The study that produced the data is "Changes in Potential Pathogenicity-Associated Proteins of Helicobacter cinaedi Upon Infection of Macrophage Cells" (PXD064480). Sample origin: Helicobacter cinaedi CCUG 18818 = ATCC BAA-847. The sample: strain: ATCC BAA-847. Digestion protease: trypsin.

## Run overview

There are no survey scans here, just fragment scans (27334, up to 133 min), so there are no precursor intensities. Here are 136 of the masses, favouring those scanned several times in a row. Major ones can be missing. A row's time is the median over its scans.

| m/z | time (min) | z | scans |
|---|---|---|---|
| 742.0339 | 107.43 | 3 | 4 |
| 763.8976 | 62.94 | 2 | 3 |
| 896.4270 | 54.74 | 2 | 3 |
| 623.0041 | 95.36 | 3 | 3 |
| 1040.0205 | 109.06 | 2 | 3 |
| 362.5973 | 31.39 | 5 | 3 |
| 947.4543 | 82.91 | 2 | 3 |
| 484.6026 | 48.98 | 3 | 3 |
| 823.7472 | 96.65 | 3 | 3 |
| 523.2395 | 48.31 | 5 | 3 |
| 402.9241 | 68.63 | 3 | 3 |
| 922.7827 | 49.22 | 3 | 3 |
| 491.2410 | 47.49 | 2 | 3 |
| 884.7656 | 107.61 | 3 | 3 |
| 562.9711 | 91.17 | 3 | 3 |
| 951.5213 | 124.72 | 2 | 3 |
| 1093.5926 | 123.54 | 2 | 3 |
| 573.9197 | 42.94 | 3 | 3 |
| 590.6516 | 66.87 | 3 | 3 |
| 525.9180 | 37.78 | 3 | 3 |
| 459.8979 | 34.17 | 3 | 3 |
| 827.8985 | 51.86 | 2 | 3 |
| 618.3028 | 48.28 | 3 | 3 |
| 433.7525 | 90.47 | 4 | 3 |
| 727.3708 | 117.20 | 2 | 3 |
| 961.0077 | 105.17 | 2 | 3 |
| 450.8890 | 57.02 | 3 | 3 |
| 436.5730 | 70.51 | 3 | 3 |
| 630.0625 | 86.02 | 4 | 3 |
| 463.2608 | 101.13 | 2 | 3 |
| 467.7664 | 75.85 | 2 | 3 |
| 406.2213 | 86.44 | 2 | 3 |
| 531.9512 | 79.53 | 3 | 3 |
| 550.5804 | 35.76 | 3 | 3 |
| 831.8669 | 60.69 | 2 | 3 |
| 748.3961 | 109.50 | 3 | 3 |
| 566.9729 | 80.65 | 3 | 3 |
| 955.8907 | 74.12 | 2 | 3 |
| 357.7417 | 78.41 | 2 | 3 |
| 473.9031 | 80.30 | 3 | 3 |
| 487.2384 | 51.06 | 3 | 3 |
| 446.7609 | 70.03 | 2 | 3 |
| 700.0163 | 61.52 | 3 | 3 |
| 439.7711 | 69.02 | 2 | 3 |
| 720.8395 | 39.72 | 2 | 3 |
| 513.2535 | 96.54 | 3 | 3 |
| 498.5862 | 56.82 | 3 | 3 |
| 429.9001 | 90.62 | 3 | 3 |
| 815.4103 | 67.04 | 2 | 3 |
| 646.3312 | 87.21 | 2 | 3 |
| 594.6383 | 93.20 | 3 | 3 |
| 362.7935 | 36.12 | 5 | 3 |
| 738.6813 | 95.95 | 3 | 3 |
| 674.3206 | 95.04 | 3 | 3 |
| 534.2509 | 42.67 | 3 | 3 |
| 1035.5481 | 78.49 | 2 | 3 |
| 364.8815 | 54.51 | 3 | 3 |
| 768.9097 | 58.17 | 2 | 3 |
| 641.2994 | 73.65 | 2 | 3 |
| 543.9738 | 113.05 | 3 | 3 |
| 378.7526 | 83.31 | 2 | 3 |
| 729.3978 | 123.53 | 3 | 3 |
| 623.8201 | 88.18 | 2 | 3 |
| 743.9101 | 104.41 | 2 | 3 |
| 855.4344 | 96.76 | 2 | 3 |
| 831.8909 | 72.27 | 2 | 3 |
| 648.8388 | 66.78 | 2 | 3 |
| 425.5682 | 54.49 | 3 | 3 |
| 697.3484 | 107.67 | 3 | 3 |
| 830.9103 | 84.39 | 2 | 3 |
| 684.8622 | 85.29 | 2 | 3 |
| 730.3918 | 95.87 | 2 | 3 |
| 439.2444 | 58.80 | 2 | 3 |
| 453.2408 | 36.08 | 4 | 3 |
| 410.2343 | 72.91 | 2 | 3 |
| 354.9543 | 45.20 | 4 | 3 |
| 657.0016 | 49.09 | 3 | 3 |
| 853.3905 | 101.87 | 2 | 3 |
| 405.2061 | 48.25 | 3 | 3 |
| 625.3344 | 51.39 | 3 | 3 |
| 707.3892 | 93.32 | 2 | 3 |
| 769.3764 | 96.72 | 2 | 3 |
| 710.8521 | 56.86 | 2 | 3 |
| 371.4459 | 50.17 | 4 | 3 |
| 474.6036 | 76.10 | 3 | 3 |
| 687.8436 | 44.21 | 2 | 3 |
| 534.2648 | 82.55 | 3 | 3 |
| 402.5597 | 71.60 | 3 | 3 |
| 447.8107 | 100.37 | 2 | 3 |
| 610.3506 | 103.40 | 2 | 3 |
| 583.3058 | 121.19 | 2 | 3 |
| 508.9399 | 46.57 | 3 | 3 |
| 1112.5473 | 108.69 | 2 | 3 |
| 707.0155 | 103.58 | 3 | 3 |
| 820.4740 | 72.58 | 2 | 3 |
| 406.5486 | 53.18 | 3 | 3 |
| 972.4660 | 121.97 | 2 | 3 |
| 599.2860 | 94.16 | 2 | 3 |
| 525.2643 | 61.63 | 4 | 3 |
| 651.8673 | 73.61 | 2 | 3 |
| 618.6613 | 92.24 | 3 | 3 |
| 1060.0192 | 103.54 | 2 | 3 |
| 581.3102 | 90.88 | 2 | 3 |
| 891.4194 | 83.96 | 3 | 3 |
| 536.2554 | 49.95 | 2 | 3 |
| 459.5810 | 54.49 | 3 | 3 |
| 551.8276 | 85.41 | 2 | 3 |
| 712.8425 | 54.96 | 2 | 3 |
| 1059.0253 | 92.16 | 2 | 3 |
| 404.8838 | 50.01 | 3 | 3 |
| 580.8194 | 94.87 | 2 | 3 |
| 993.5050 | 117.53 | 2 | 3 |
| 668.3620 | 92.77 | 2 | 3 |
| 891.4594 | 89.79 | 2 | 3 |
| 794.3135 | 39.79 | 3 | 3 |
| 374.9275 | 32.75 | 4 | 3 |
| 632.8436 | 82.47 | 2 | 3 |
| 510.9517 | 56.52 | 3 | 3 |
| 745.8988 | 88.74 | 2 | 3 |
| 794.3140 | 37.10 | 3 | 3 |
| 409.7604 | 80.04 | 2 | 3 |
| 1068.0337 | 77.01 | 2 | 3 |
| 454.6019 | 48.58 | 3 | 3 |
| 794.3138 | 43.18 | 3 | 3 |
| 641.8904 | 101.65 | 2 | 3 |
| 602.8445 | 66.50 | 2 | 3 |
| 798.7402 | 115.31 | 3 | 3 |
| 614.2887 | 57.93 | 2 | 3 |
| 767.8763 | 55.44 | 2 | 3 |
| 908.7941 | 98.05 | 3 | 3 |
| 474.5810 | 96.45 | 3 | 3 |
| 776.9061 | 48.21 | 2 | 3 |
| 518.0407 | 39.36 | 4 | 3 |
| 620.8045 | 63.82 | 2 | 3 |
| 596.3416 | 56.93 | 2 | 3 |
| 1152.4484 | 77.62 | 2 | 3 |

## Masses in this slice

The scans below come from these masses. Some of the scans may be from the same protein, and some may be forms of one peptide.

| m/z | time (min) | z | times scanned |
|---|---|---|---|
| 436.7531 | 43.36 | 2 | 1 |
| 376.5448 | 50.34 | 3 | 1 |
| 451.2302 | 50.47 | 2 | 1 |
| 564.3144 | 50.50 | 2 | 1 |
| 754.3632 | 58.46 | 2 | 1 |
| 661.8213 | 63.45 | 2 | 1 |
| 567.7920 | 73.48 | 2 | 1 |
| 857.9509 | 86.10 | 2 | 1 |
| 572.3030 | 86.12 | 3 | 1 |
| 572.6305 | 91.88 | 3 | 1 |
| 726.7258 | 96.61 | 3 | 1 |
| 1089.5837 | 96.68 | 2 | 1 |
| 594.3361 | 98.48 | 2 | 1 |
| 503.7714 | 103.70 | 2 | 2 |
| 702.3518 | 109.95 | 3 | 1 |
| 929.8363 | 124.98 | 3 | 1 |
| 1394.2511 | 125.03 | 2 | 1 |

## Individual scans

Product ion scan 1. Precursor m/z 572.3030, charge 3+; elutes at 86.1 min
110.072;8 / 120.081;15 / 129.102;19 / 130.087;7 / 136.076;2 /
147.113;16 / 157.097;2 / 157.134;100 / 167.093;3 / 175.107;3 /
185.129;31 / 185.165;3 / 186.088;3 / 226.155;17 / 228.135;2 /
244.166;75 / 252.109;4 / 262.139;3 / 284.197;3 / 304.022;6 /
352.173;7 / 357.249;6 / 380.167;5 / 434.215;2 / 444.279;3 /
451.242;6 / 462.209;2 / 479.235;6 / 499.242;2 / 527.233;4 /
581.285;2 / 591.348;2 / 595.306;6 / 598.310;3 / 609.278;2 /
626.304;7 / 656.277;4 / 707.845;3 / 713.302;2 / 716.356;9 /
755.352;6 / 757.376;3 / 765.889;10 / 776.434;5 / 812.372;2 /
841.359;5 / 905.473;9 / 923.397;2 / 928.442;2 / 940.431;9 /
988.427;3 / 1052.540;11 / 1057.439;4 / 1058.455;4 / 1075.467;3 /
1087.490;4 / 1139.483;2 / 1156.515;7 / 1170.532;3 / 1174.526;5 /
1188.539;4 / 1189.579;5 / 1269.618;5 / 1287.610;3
ID: AIVGANHFEGQFSLPK, near certain, 99%
Peaks accounted for: 110.072 imm(H) | 120.081 imm(F) | 129.102 y1-H2O | 130.087 y1-NH3 | 147.113 y1 | 157.097 internal VG | 157.134 a2 | 185.129 b2 | 186.088 internal AN | 226.155 y2-H2O | 228.135 internal VGA | 244.166 y2 | 252.109 internal NH | 284.197 b3 | 357.249 y3 | 380.167 internal GANH | 444.279 y4 | 591.348 y5 | 595.306 y10++ | 707.845 y13-NH3++ | 716.356 y13++ | 757.376 y14-NH3++ | 765.889 y14++ | 776.434 y7 | 905.473 y8 | 1052.540 y9

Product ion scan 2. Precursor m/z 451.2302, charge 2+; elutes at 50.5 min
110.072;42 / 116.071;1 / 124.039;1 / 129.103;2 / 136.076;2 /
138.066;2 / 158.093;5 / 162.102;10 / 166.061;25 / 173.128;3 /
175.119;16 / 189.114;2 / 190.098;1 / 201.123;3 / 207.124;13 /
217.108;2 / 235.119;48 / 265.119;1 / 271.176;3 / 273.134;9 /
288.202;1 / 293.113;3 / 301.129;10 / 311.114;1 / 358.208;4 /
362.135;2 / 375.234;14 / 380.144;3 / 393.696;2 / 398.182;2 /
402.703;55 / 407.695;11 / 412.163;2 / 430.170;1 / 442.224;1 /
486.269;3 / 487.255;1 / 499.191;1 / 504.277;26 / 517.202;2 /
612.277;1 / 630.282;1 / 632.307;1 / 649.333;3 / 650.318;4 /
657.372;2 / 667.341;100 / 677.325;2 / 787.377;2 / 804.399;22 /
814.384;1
ID: PHYESIR, near certain, 99%
Peaks accounted for: 110.072 imm(H) | 136.076 imm(Y) | 158.093 y1-NH3 | 173.128 internal SI-CO | 175.119 y1 | 201.123 internal SI | 207.124 a2 | 217.108 b2-H2O | 235.119 b2 | 265.119 internal YE-CO | 271.176 y2-NH3 | 273.134 internal HY-CO | 288.202 y2 | 293.113 internal YE | 301.129 internal HY | 358.208 y3-NH3 | 362.135 internal YES-H2O | 375.234 y3 | 380.144 internal YES | 393.696 y6-H2O++ | 398.182 b3 | 402.703 y6++ | 412.163 internal HYE-H2O | 430.170 internal HYE | 442.224 parent-H2O++ | 486.269 y4-H2O | 487.255 y4-NH3 | 504.277 y4 | 517.202 internal HYES | 649.333 y5-H2O | 650.318 y5-NH3 | 667.341 y5 | 787.377 y6-NH3 | 804.399 y6

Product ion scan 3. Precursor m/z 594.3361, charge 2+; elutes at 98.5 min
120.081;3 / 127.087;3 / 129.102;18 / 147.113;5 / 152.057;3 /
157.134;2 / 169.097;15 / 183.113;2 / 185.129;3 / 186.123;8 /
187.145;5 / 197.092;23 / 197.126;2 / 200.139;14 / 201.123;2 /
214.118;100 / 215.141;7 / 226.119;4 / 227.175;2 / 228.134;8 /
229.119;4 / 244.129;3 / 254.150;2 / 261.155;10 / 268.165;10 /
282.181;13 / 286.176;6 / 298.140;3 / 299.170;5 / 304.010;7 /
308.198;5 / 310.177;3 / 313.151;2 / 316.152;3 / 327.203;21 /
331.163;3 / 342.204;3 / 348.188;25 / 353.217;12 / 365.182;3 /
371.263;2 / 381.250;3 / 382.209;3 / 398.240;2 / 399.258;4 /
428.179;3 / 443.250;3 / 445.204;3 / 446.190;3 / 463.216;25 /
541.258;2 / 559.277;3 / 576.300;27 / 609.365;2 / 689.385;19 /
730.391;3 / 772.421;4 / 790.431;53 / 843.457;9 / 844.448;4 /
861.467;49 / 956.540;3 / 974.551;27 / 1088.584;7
ID: VNLATLLDSNK, near certain, 99%
Peaks accounted for: 129.102 y1-H2O | 147.113 y1 | 157.134 internal LA-CO | 185.129 internal LA | 186.123 a2 | 187.145 internal TL-CO | 197.092 b2-NH3 | 200.139 internal NL-CO | 201.123 internal LD-CO | 214.118 b2 | 215.141 internal TL | 227.175 internal LL | 228.134 internal NL | 229.119 internal LD | 244.129 y2-NH3 | 261.155 y2 | 268.165 internal LAT-H2O | 286.176 internal LAT | 298.140 internal LDS-H2O | 299.170 internal NLA | 310.177 b3-NH3 | 316.152 internal LDS | 327.203 b3 | 331.163 y3-NH3 | 342.204 internal LLD | 348.188 y3 | 398.240 b4 | 399.258 internal LATL | 443.250 internal TLLD | 445.204 y4-H2O | 446.190 y4-NH3 | 463.216 y4 | 559.277 y5-NH3 | 576.300 y5 | 689.385 y6 | 772.421 y7-H2O | 790.431 y7 | 843.457 y8-H2O | 844.448 y8-NH3 | 861.467 y8 | 956.540 y9-H2O | 974.551 y9 | 1088.584 y10

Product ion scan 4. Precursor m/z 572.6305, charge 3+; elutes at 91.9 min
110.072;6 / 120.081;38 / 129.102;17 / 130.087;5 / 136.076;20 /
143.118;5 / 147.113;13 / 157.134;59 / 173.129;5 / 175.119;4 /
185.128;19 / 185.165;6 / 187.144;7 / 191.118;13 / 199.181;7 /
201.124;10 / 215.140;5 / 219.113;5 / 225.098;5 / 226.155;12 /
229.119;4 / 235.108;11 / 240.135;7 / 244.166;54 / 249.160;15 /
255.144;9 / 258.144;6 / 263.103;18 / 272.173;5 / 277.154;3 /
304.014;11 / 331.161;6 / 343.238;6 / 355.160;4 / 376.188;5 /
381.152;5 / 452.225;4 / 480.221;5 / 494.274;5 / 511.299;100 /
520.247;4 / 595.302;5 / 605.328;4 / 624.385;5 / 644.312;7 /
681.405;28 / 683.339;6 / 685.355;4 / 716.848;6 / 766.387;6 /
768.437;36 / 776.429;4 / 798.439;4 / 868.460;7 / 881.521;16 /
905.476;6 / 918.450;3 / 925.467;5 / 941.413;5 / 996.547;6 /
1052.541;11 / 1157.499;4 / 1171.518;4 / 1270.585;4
Compared with scan 1, this peptide measures about 0.98 Da heavier. Shared peaks include scan 1's b2, y1, y2, y7, y8, y9 and y10++. Shifted by that mass, divided by the ion's charge: that scan's y13++ to 716.848, y14++ to 766.387.
ID: AIVGAN[Deamidated]HFEGQFSLPK, very likely, 95%
Peaks accounted for: 110.072 imm(H) | 120.081 imm(F) | 129.102 y1-H2O | 130.087 y1-NH3 | 147.113 y1 | 157.134 a2 | 185.128 b2 | 226.155 y2-H2O | 244.166 y2 | 381.152 internal GAN[Deamidated]H | 595.302 y10++ | 644.312 y11-NH3++ | 716.848 y13++ | 766.387 y14++ | 776.429 y7 | 905.476 y8 | 1052.541 y9

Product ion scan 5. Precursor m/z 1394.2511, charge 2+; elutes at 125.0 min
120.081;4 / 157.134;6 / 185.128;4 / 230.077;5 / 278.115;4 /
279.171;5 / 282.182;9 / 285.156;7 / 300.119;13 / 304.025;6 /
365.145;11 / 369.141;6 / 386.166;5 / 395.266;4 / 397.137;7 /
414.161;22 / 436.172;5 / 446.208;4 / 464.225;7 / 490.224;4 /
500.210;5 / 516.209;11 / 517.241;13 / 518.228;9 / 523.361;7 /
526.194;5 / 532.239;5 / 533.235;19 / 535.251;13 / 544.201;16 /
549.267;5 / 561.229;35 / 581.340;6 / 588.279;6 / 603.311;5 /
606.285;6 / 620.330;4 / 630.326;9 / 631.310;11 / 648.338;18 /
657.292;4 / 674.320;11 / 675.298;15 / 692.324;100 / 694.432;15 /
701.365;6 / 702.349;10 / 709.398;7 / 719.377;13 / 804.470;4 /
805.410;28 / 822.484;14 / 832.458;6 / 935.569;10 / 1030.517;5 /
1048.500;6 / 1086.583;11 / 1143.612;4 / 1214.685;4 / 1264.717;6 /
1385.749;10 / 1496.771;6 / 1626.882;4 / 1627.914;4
ID: AISYNVAIDTLLQGNKPAIIPSDNFL, very likely, 90%
Peaks accounted for: 120.081 imm(F) | 157.134 a2 | 185.128 b2 | 230.077 internal DN | 278.115 internal YN | 279.171 y2 | 282.182 internal PAI | 285.156 internal NVA | 300.119 internal PSD | 365.145 internal SYN | 395.266 internal PAII | 414.161 internal PSDN | 490.224 y4-H2O | 532.239 b5-NH3 | 549.267 b5 | 561.229 internal PSDNF | 630.326 b6-H2O | 631.310 b6-NH3 | 648.338 b6 | 674.320 y6-H2O | 675.298 y6-NH3 | 692.324 y6 | 701.365 b7-H2O | 702.349 b7-NH3 | 719.377 b7 | 805.410 y7 | 832.458 b8 | 1030.517 b10-H2O | 1086.583 y10 | 1143.612 b11-H2O | 1214.685 y11 | 1385.749 y13 | 1496.771 y14-NH3 | 1626.882 y15

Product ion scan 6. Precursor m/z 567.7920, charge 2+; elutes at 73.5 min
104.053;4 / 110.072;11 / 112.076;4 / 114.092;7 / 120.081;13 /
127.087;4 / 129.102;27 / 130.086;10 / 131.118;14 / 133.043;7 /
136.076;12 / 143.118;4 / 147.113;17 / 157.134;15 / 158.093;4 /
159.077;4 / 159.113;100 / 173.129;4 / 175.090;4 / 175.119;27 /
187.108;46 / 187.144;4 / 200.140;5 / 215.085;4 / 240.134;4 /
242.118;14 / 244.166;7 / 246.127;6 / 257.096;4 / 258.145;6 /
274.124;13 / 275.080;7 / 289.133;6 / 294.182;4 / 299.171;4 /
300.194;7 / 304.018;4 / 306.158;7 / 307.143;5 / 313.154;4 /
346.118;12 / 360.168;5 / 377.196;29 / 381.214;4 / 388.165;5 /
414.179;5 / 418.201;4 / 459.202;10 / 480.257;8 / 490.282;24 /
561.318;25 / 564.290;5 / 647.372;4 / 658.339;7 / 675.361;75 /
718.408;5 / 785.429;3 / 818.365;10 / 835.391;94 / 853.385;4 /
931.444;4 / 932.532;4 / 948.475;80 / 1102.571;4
ID: SVLC[Carbamidomethyl]NAIAMR, near certain, 99%
Peaks accounted for: 104.053 imm(M) | 133.043 imm(C(cam)) | 158.093 y1-NH3 | 159.113 a2 | 175.119 y1 | 187.108 b2 | 246.127 internal LC[Carbamidomethyl]-CO | 274.124 internal LC[Carbamidomethyl] | 275.080 internal C[Carbamidomethyl]N | 289.133 y2-NH3 | 299.171 internal NAI | 300.194 b3 | 306.158 y2 | 346.118 internal C[Carbamidomethyl]NA | 360.168 y3-NH3 | 377.196 y3 | 388.165 internal LC[Carbamidomethyl]N | 418.201 y7++ | 459.202 internal LC[Carbamidomethyl]NA | 490.282 y4 | 561.318 y5 | 658.339 y6-NH3 | 675.361 y6 | 818.365 y7-NH3 | 835.391 y7 | 931.444 y8-NH3 | 948.475 y8

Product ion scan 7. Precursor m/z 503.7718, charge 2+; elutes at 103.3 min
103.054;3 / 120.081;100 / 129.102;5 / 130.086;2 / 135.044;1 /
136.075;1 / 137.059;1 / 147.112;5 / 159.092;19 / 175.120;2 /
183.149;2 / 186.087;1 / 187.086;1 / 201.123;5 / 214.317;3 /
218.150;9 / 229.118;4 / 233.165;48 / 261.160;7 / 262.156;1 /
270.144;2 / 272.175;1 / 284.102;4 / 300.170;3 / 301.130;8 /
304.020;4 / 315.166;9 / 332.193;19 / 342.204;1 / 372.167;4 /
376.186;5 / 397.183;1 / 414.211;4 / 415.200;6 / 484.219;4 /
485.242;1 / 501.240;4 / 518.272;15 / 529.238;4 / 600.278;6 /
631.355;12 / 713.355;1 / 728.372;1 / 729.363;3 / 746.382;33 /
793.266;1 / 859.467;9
ID: FLDLWNAK, near certain, 99%
Peaks accounted for: 120.081 imm(F) | 129.102 y1-H2O | 130.086 y1-NH3 | 147.112 y1 | 159.092 imm(W) | 186.087 internal NA | 201.123 y2-NH3 | 218.150 y2 | 229.118 internal LD | 233.165 a2 | 261.160 b2 | 272.175 internal LW-CO | 300.170 internal LW | 301.130 internal WN | 315.166 y3-NH3 | 332.193 y3 | 342.204 internal LDL | 372.167 internal WNA | 376.186 b3 | 414.211 internal LWN | 415.200 internal DLW | 501.240 y4-NH3 | 518.272 y4 | 529.238 internal DLWN | 631.355 y5 | 728.372 y6-H2O | 746.382 y6 | 859.467 y7

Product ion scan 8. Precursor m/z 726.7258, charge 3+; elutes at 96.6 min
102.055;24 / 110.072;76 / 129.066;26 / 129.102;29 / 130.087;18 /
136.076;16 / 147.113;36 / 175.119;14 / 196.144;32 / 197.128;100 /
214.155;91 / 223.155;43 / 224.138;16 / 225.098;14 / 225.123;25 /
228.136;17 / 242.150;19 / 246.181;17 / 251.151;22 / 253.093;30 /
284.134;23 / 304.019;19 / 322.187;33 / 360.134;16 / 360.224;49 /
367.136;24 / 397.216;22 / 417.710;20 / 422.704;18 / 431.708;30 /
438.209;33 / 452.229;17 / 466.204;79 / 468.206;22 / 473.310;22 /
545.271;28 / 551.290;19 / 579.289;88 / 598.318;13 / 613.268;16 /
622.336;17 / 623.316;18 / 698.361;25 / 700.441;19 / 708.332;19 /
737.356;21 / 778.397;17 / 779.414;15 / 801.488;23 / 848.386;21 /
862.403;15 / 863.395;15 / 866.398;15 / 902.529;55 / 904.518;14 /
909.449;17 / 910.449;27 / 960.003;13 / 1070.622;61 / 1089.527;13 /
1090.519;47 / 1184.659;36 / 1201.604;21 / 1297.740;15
ID: QIEN[Deamidated]GLSHINPATTNLINVK as its M+1 isotope, very likely, 90%
Peaks accounted for: 102.055 imm(E) | 110.072 imm(H) | 129.102 y1-H2O | 130.087 y1-NH3 | 147.113 y1 | 214.155 a2 | 223.155 internal HI-CO | 224.138 b2-H2O | 225.098 internal SH | 225.123 b2-NH3 | 228.136 internal IN | 242.150 b2 | 246.181 y2 | 251.151 internal HI | 360.224 y3 | 431.708 b8-H2O++ | 452.229 internal SHIN | 468.206 b4-H2O | 473.310 y4 | 545.271 b10-H2O++ | 598.318 internal PATTNL | 700.441 y6 | 801.488 y7 | 862.403 b8-H2O | 863.395 b8-NH3 | 902.529 y8 | 960.003 y18-NH3++ | 1070.622 y10 | 1089.527 b10-H2O | 1090.519 b10-NH3 | 1184.659 y11 | 1297.740 y12

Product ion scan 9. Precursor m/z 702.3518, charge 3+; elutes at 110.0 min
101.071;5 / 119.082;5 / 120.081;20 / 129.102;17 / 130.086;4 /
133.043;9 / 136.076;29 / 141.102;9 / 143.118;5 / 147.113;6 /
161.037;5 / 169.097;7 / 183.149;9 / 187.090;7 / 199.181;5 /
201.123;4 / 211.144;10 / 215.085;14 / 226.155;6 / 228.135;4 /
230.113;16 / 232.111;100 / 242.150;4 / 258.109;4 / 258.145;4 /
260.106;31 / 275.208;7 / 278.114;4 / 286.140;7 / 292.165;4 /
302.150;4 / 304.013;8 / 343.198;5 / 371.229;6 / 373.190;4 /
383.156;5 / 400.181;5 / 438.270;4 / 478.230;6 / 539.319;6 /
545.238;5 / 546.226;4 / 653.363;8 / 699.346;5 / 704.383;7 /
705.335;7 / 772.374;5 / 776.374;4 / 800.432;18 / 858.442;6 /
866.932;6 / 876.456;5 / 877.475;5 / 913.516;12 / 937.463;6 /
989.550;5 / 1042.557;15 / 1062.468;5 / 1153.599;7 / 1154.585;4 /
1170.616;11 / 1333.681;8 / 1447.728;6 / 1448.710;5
ID: C[Carbamidomethyl]VIN[Deamidated]GINYQEIFNTYKK, very likely, 90%
Peaks accounted for: 101.071 imm(Q) | 120.081 imm(F) | 129.102 y1-H2O | 130.086 y1-NH3 | 133.043 a1 | 136.076 imm(Y) | 147.113 y1 | 228.135 internal IN | 230.113 internal QE-CO | 232.111 a2 | 258.109 internal QE | 260.106 b2 | 275.208 y2 | 278.114 internal NY | 286.140 internal IN[Deamidated]G | 292.165 internal YK | 373.190 b3 | 400.181 internal N[Deamidated]GIN | 438.270 y3 | 539.319 y4 | 545.238 b5 | 653.363 y5 | 772.374 b7 | 800.432 y6 | 866.932 y14++ | 913.516 y7 | 1042.557 y8 | 1153.599 y9-NH3 | 1170.616 y9 | 1333.681 y10 | 1447.728 y11

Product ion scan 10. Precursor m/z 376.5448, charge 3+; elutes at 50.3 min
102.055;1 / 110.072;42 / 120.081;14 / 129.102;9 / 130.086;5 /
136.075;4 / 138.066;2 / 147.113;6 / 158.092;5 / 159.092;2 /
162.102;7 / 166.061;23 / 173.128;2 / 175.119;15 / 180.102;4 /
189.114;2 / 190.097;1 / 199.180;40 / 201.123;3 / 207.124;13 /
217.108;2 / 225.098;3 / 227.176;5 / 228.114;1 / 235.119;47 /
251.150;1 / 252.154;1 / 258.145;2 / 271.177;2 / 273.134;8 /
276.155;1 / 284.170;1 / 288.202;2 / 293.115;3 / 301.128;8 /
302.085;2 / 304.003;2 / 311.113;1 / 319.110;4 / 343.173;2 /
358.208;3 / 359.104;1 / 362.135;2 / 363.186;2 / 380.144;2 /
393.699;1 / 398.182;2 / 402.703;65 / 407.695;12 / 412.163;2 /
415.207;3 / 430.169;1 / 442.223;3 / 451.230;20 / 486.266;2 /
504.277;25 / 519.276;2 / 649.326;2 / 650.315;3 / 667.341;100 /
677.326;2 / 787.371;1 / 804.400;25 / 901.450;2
Compared with scan 2, this peptide measures about 226.17 Da heavier. Recurring here: scan 2's y1, y2, y4, y5, y6 and y6++.
ID: IIPHYESIR, near certain, 99%
Peaks accounted for: 102.055 imm(E) | 110.072 imm(H) | 136.075 imm(Y) | 158.092 y1-NH3 | 173.128 internal SI-CO | 175.119 y1 | 199.180 a2 | 201.123 internal SI | 207.124 internal PH-CO | 227.176 b2 | 235.119 internal PH | 271.177 y2-NH3 | 273.134 internal HY-CO | 288.202 y2 | 293.115 internal YE | 301.128 internal HY | 358.208 y3-NH3 | 362.135 internal YES-H2O | 380.144 internal YES | 393.699 y6-H2O++ | 398.182 internal PHY | 402.703 y6++ | 412.163 internal HYE-H2O | 430.169 internal HYE | 442.223 y7-H2O++ | 451.230 y7++ | 486.266 y4-H2O | 504.277 y4 | 649.326 y5-H2O | 650.315 y5-NH3 | 667.341 y5 | 787.371 y6-NH3 | 804.400 y6 | 901.450 y7

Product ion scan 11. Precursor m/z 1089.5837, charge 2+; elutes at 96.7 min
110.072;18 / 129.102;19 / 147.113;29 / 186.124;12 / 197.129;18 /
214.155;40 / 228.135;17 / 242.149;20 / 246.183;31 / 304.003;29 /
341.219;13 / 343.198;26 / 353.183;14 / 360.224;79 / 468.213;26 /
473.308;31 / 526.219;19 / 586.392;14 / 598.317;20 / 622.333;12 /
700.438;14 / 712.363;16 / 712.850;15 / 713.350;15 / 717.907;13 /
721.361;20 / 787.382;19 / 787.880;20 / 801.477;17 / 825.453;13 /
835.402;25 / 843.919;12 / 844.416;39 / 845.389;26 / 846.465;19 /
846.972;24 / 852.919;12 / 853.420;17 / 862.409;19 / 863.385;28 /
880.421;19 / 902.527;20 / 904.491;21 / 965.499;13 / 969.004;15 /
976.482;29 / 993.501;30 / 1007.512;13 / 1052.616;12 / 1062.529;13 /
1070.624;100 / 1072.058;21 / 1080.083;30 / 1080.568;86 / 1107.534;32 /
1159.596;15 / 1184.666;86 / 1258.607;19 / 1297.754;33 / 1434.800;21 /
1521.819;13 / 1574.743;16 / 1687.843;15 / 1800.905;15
ID: QIEN[Deamidated]GLSHINPATTNLINVK as its M+1 isotope, very likely, 90%
Peaks accounted for: 110.072 imm(H) | 129.102 y1-H2O | 147.113 y1 | 214.155 a2 | 228.135 internal IN | 242.149 b2 | 246.183 y2 | 341.219 internal NLI | 343.198 a3 | 353.183 b3-H2O | 360.224 y3 | 468.213 b4-H2O | 473.308 y4 | 526.219 b5-NH3 | 586.392 y5 | 598.317 internal PATTNL | 700.438 y6 | 717.907 y13++ | 787.382 b15-H2O++ | 787.880 b15-NH3++ | 801.477 y7 | 843.919 b16-H2O++ | 844.416 b16-NH3++ | 846.465 y16++ | 846.972 y16++ iso1 | 852.919 b16++ | 853.420 b16++ iso1 | 862.409 b8-H2O | 863.385 b8-NH3 | 880.421 b8 | 902.527 y8 | 965.499 a9 | 976.482 b9-NH3 | 993.501 b9 | 1007.512 b19-NH3++ | 1052.616 y10-H2O | 1070.624 y10 | 1080.083 parent-H2O++ | 1080.568 parent-NH3++ | 1107.534 b10 | 1184.666 y11 | 1258.607 b12-NH3 | 1297.754 y12 | 1434.800 y13 | 1521.819 y14 | 1574.743 b15-NH3 | 1687.843 b16-NH3 | 1800.905 b17-NH3

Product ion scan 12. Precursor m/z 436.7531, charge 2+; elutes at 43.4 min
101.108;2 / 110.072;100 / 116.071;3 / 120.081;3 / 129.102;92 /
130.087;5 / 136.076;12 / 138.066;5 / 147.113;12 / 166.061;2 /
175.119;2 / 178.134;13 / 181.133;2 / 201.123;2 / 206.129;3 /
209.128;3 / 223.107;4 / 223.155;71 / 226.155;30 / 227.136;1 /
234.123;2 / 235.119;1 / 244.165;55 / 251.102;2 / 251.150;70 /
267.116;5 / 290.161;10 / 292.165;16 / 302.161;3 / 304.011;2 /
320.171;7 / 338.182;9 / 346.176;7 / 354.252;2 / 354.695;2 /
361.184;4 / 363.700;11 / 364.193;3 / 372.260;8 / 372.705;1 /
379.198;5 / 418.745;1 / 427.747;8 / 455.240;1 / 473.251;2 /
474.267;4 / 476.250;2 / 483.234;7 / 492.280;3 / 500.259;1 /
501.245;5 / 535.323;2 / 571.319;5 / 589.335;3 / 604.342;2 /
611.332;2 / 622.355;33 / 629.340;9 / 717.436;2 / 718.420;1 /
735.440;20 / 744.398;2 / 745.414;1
ID: none found

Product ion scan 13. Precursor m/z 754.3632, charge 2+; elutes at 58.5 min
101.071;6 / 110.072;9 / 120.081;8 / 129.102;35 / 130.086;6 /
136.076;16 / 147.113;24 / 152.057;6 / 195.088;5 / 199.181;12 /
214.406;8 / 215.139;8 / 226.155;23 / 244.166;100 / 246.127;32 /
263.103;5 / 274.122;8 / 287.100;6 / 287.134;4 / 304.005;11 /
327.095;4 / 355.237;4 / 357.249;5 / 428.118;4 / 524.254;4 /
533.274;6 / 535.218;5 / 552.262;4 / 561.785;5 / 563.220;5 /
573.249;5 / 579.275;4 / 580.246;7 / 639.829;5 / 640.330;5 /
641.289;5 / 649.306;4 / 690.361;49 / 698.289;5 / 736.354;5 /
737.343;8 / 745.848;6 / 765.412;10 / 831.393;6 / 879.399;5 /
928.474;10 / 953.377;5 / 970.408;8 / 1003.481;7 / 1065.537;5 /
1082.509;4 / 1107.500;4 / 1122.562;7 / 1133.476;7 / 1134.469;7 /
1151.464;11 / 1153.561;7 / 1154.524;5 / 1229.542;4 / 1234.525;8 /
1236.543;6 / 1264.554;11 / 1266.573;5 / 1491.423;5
ID: NN[Deamidated]GVGHYGSTYLPK, very likely, 85%; or N[Deamidated]NGVGHYGSTYLPK, long shot, 10%
Positional isomers that this scan does not fully resolve.
Peaks accounted for, assuming the first: 110.072 imm(H) | 129.102 y1-H2O | 130.086 y1-NH3 | 136.076 imm(Y) | 147.113 y1 | 195.088 internal GH | 226.155 y2-H2O | 244.166 y2 | 287.100 b3 | 357.249 y3 | 533.274 y9++ | 561.785 y10++ | 563.220 b6-NH3 | 580.246 b6 | 639.829 y12++ | 640.330 y12++ iso1 | 745.848 parent-NH3++ | 765.412 y7 | 928.474 y8 | 970.408 b10-H2O | 1065.537 y9 | 1122.562 y10 | 1133.476 b11-H2O | 1134.469 b11-NH3 | 1151.464 b11 | 1264.554 b12

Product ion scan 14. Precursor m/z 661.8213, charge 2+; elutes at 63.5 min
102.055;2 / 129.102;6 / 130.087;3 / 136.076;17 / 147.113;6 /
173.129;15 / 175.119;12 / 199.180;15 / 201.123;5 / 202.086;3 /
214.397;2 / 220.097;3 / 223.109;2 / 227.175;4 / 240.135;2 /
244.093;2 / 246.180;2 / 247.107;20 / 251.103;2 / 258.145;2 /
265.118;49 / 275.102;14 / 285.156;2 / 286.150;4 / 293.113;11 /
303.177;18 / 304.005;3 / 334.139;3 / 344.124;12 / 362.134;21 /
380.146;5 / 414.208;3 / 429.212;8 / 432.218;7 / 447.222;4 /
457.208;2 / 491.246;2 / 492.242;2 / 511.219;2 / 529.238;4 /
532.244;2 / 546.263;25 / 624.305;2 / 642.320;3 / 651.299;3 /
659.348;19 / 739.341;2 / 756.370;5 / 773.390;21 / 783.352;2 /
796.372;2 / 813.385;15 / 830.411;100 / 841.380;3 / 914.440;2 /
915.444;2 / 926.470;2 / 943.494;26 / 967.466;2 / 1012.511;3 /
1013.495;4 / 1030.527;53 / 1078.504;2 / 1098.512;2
ID: EYSLGNLNEQR, near certain, 99%
Peaks accounted for: 102.055 a1 | 136.076 imm(Y) | 173.129 internal SL-CO | 175.119 y1 | 201.123 internal SL | 223.109 internal YS-CO | 240.135 internal SLG-H2O | 244.093 internal NE | 251.103 internal YS | 258.145 internal SLG | 265.118 a2 | 275.102 b2-H2O | 285.156 internal LGN | 286.150 y2-NH3 | 293.113 b2 | 303.177 y2 | 362.134 b3-H2O | 380.146 b3 | 414.208 y3-H2O | 432.218 y3 | 529.238 y4-NH3 | 532.244 b5-H2O | 546.263 y4 | 642.320 y5-NH3 | 659.348 y5 | 756.370 y6-NH3 | 773.390 y6 | 813.385 y7-NH3 | 830.411 y7 | 926.470 y8-NH3 | 943.494 y8 | 1012.511 y9-H2O | 1013.495 y9-NH3 | 1030.527 y9

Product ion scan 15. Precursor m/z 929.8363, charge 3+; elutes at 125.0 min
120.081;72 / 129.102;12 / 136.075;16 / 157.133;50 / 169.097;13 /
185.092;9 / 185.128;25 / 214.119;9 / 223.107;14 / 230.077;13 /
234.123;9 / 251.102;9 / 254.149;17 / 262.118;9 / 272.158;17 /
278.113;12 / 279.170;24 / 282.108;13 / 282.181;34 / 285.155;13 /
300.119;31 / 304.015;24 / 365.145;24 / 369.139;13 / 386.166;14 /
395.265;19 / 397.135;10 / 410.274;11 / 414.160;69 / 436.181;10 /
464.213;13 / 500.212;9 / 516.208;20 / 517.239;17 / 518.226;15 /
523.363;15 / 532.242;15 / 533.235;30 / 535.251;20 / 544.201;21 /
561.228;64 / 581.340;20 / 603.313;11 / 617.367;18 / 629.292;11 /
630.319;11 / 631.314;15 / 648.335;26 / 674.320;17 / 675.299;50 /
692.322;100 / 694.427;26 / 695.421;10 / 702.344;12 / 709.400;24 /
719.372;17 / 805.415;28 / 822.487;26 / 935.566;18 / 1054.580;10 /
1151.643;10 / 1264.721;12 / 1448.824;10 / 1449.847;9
Same neutral mass as scan 5, at another charge and at about the same time. The peaks in common include scan 5's b2, b6, b7, y2, y6 and y7.
ID: AISYNVAIDTLLQGNKPAIIPSDNFL, very likely, 90%
Peaks accounted for: 120.081 imm(F) | 136.075 imm(Y) | 157.133 a2 | 185.128 b2 | 254.149 b3-H2O | 272.158 b3 | 279.170 y2 | 282.108 internal PSD-H2O | 282.181 internal PAI | 285.155 internal NVA | 300.119 internal PSD | 365.145 internal SYN | 395.265 internal PAII | 410.274 internal KPAI | 414.160 internal PSDN | 464.213 internal SYNV | 532.242 b5-NH3 | 561.228 internal PSDNF | 630.319 b6-H2O | 631.314 b6-NH3 | 648.335 b6 | 675.299 y6-NH3 | 692.322 y6 | 702.344 b7-NH3 | 719.372 b7 | 805.415 y7

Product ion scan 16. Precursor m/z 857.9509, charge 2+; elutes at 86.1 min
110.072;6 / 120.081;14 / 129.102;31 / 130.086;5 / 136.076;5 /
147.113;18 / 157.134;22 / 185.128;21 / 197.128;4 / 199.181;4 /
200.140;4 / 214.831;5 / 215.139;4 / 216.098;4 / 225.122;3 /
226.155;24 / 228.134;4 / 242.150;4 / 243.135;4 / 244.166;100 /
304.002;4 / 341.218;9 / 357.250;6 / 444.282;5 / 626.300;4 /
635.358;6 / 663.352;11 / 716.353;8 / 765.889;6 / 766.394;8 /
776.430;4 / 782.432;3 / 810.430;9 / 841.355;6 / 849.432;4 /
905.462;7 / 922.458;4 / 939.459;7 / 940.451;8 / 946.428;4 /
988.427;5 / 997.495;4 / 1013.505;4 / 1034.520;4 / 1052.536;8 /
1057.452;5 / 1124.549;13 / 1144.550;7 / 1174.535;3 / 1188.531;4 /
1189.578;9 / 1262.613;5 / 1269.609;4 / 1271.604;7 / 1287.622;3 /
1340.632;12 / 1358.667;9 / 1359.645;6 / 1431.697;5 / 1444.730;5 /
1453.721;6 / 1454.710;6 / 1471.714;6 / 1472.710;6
Same neutral mass as scan 1, in a different charge state and at about the same time. Shared peaks include that scan's y2, y3, y4, y7, y8, y9, y13++ and y14++.
ID: AIVGANHFEGQFSLPK, near certain, 99%
Peaks accounted for: 110.072 imm(H) | 120.081 imm(F) | 129.102 y1-H2O | 130.086 y1-NH3 | 147.113 y1 | 157.134 a2 | 185.128 b2 | 226.155 y2-H2O | 228.134 internal VGA | 244.166 y2 | 341.218 b4 | 357.250 y3 | 444.282 y4 | 635.358 a7 | 663.352 b7 | 716.353 y13++ | 765.889 y14++ | 766.394 y14++ iso1 | 776.430 y7 | 782.432 a8 | 810.430 b8 | 849.432 parent-NH3++ | 905.462 y8 | 939.459 b9 | 1034.520 y9-H2O | 1052.536 y9 | 1124.549 b11 | 1271.604 b12 | 1340.632 b13-H2O | 1431.697 y13 | 1453.721 b14-H2O | 1454.710 b14-NH3 | 1471.714 b14 | 1472.710 b14 iso1

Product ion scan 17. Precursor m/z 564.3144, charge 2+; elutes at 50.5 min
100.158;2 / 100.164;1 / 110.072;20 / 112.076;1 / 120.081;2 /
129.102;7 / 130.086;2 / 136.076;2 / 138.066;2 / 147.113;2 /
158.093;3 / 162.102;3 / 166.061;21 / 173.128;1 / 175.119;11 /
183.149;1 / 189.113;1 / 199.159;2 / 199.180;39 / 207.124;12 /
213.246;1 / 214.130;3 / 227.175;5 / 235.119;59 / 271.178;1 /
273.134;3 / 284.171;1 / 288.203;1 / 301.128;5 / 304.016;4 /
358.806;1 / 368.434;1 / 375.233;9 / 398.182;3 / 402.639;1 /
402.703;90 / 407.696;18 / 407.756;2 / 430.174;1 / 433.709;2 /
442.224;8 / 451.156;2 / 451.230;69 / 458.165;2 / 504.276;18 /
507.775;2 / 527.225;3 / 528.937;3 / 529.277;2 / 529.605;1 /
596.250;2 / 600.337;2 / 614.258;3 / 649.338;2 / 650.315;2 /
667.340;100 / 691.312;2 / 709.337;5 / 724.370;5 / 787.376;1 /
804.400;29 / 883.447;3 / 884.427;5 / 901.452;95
The same neutral mass as scan 10, in a different charge state and at about the same time. Recurring here: scan 10's y1, y2, y4, y5, y6, y6++, y7 and y7++.
ID: IIPHYESIR, near certain, 99%
Peaks accounted for: 110.072 imm(H) | 136.076 imm(Y) | 158.093 y1-NH3 | 175.119 y1 | 199.180 a2 | 207.124 internal PH-CO | 227.175 b2 | 235.119 internal PH | 271.178 y2-NH3 | 273.134 internal HY-CO | 288.203 y2 | 301.128 internal HY | 375.233 y3 | 398.182 internal PHY | 402.703 y6++ | 430.174 internal HYE | 442.224 y7-H2O++ | 451.230 y7++ | 504.276 y4 | 507.775 y8++ | 527.225 internal PHYE | 614.258 internal PHYES | 650.315 y5-NH3 | 667.340 y5 | 787.376 y6-NH3 | 804.400 y6 | 883.447 y7-H2O | 884.427 y7-NH3 | 901.452 y7

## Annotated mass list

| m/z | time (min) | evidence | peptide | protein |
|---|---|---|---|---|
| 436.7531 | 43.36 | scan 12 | unlabelled | - |
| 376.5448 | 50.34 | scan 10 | IIPHYESIR | Radical SAM domain protein (A0ABN0BAI8) |
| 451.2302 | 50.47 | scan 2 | PHYESIR | Radical SAM domain protein (A0ABN0BAI8) |
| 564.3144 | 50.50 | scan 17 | IIPHYESIR | Radical SAM domain protein (A0ABN0BAI8) |
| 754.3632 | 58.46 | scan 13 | NN[Deamidated]GVGHYGSTYLPK (site uncertain) | Radical SAM domain protein (A0ABN0BAI8) |
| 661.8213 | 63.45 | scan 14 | EYSLGNLNEQR | Radical SAM domain protein (A0ABN0BAI8) |
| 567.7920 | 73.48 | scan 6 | SVLC[Carbamidomethyl]NAIAMR | Radical SAM domain protein (A0ABN0BAI8) |
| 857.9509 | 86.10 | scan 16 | AIVGANHFEGQFSLPK | Radical SAM domain protein (A0ABN0BAI8) |
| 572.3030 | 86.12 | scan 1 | AIVGANHFEGQFSLPK | Radical SAM domain protein (A0ABN0BAI8) |
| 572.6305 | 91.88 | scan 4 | AIVGAN[Deamidated]HFEGQFSLPK | Radical SAM domain protein (A0ABN0BAI8) |
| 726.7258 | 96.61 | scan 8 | QIEN[Deamidated]GLSHINPATTNLINVK as its M+1 isotope | Radical SAM domain protein (A0ABN0BAI8) |
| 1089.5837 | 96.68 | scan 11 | QIEN[Deamidated]GLSHINPATTNLINVK as its M+1 isotope | Radical SAM domain protein (A0ABN0BAI8) |
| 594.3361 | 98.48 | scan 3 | VNLATLLDSNK | Radical SAM domain protein (A0ABN0BAI8) |
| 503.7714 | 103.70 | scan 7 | FLDLWNAK | Radical SAM domain protein (A0ABN0BAI8) |
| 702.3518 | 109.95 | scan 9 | C[Carbamidomethyl]VIN[Deamidated]GINYQEIFNTYKK | Radical SAM domain protein (A0ABN0BAI8) |
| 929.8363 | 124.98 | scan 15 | AISYNVAIDTLLQGNKPAIIPSDNFL | Radical SAM domain protein (A0ABN0BAI8) |
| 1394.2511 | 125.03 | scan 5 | AISYNVAIDTLLQGNKPAIIPSDNFL | Radical SAM domain protein (A0ABN0BAI8) |

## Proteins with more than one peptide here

- Scans 1, 2, 3, 4, 5, 6, 7, 8, 9, 10, 11, 13, 14, 15, 16 and 17: 11 peptides of Radical SAM domain protein (HCCG_01166, A0ABN0BAI8). These scans cover residues 23-42, 173-188, 203-219, 254-287, 291-300, 322-340 and 363-388 of its 388 residues.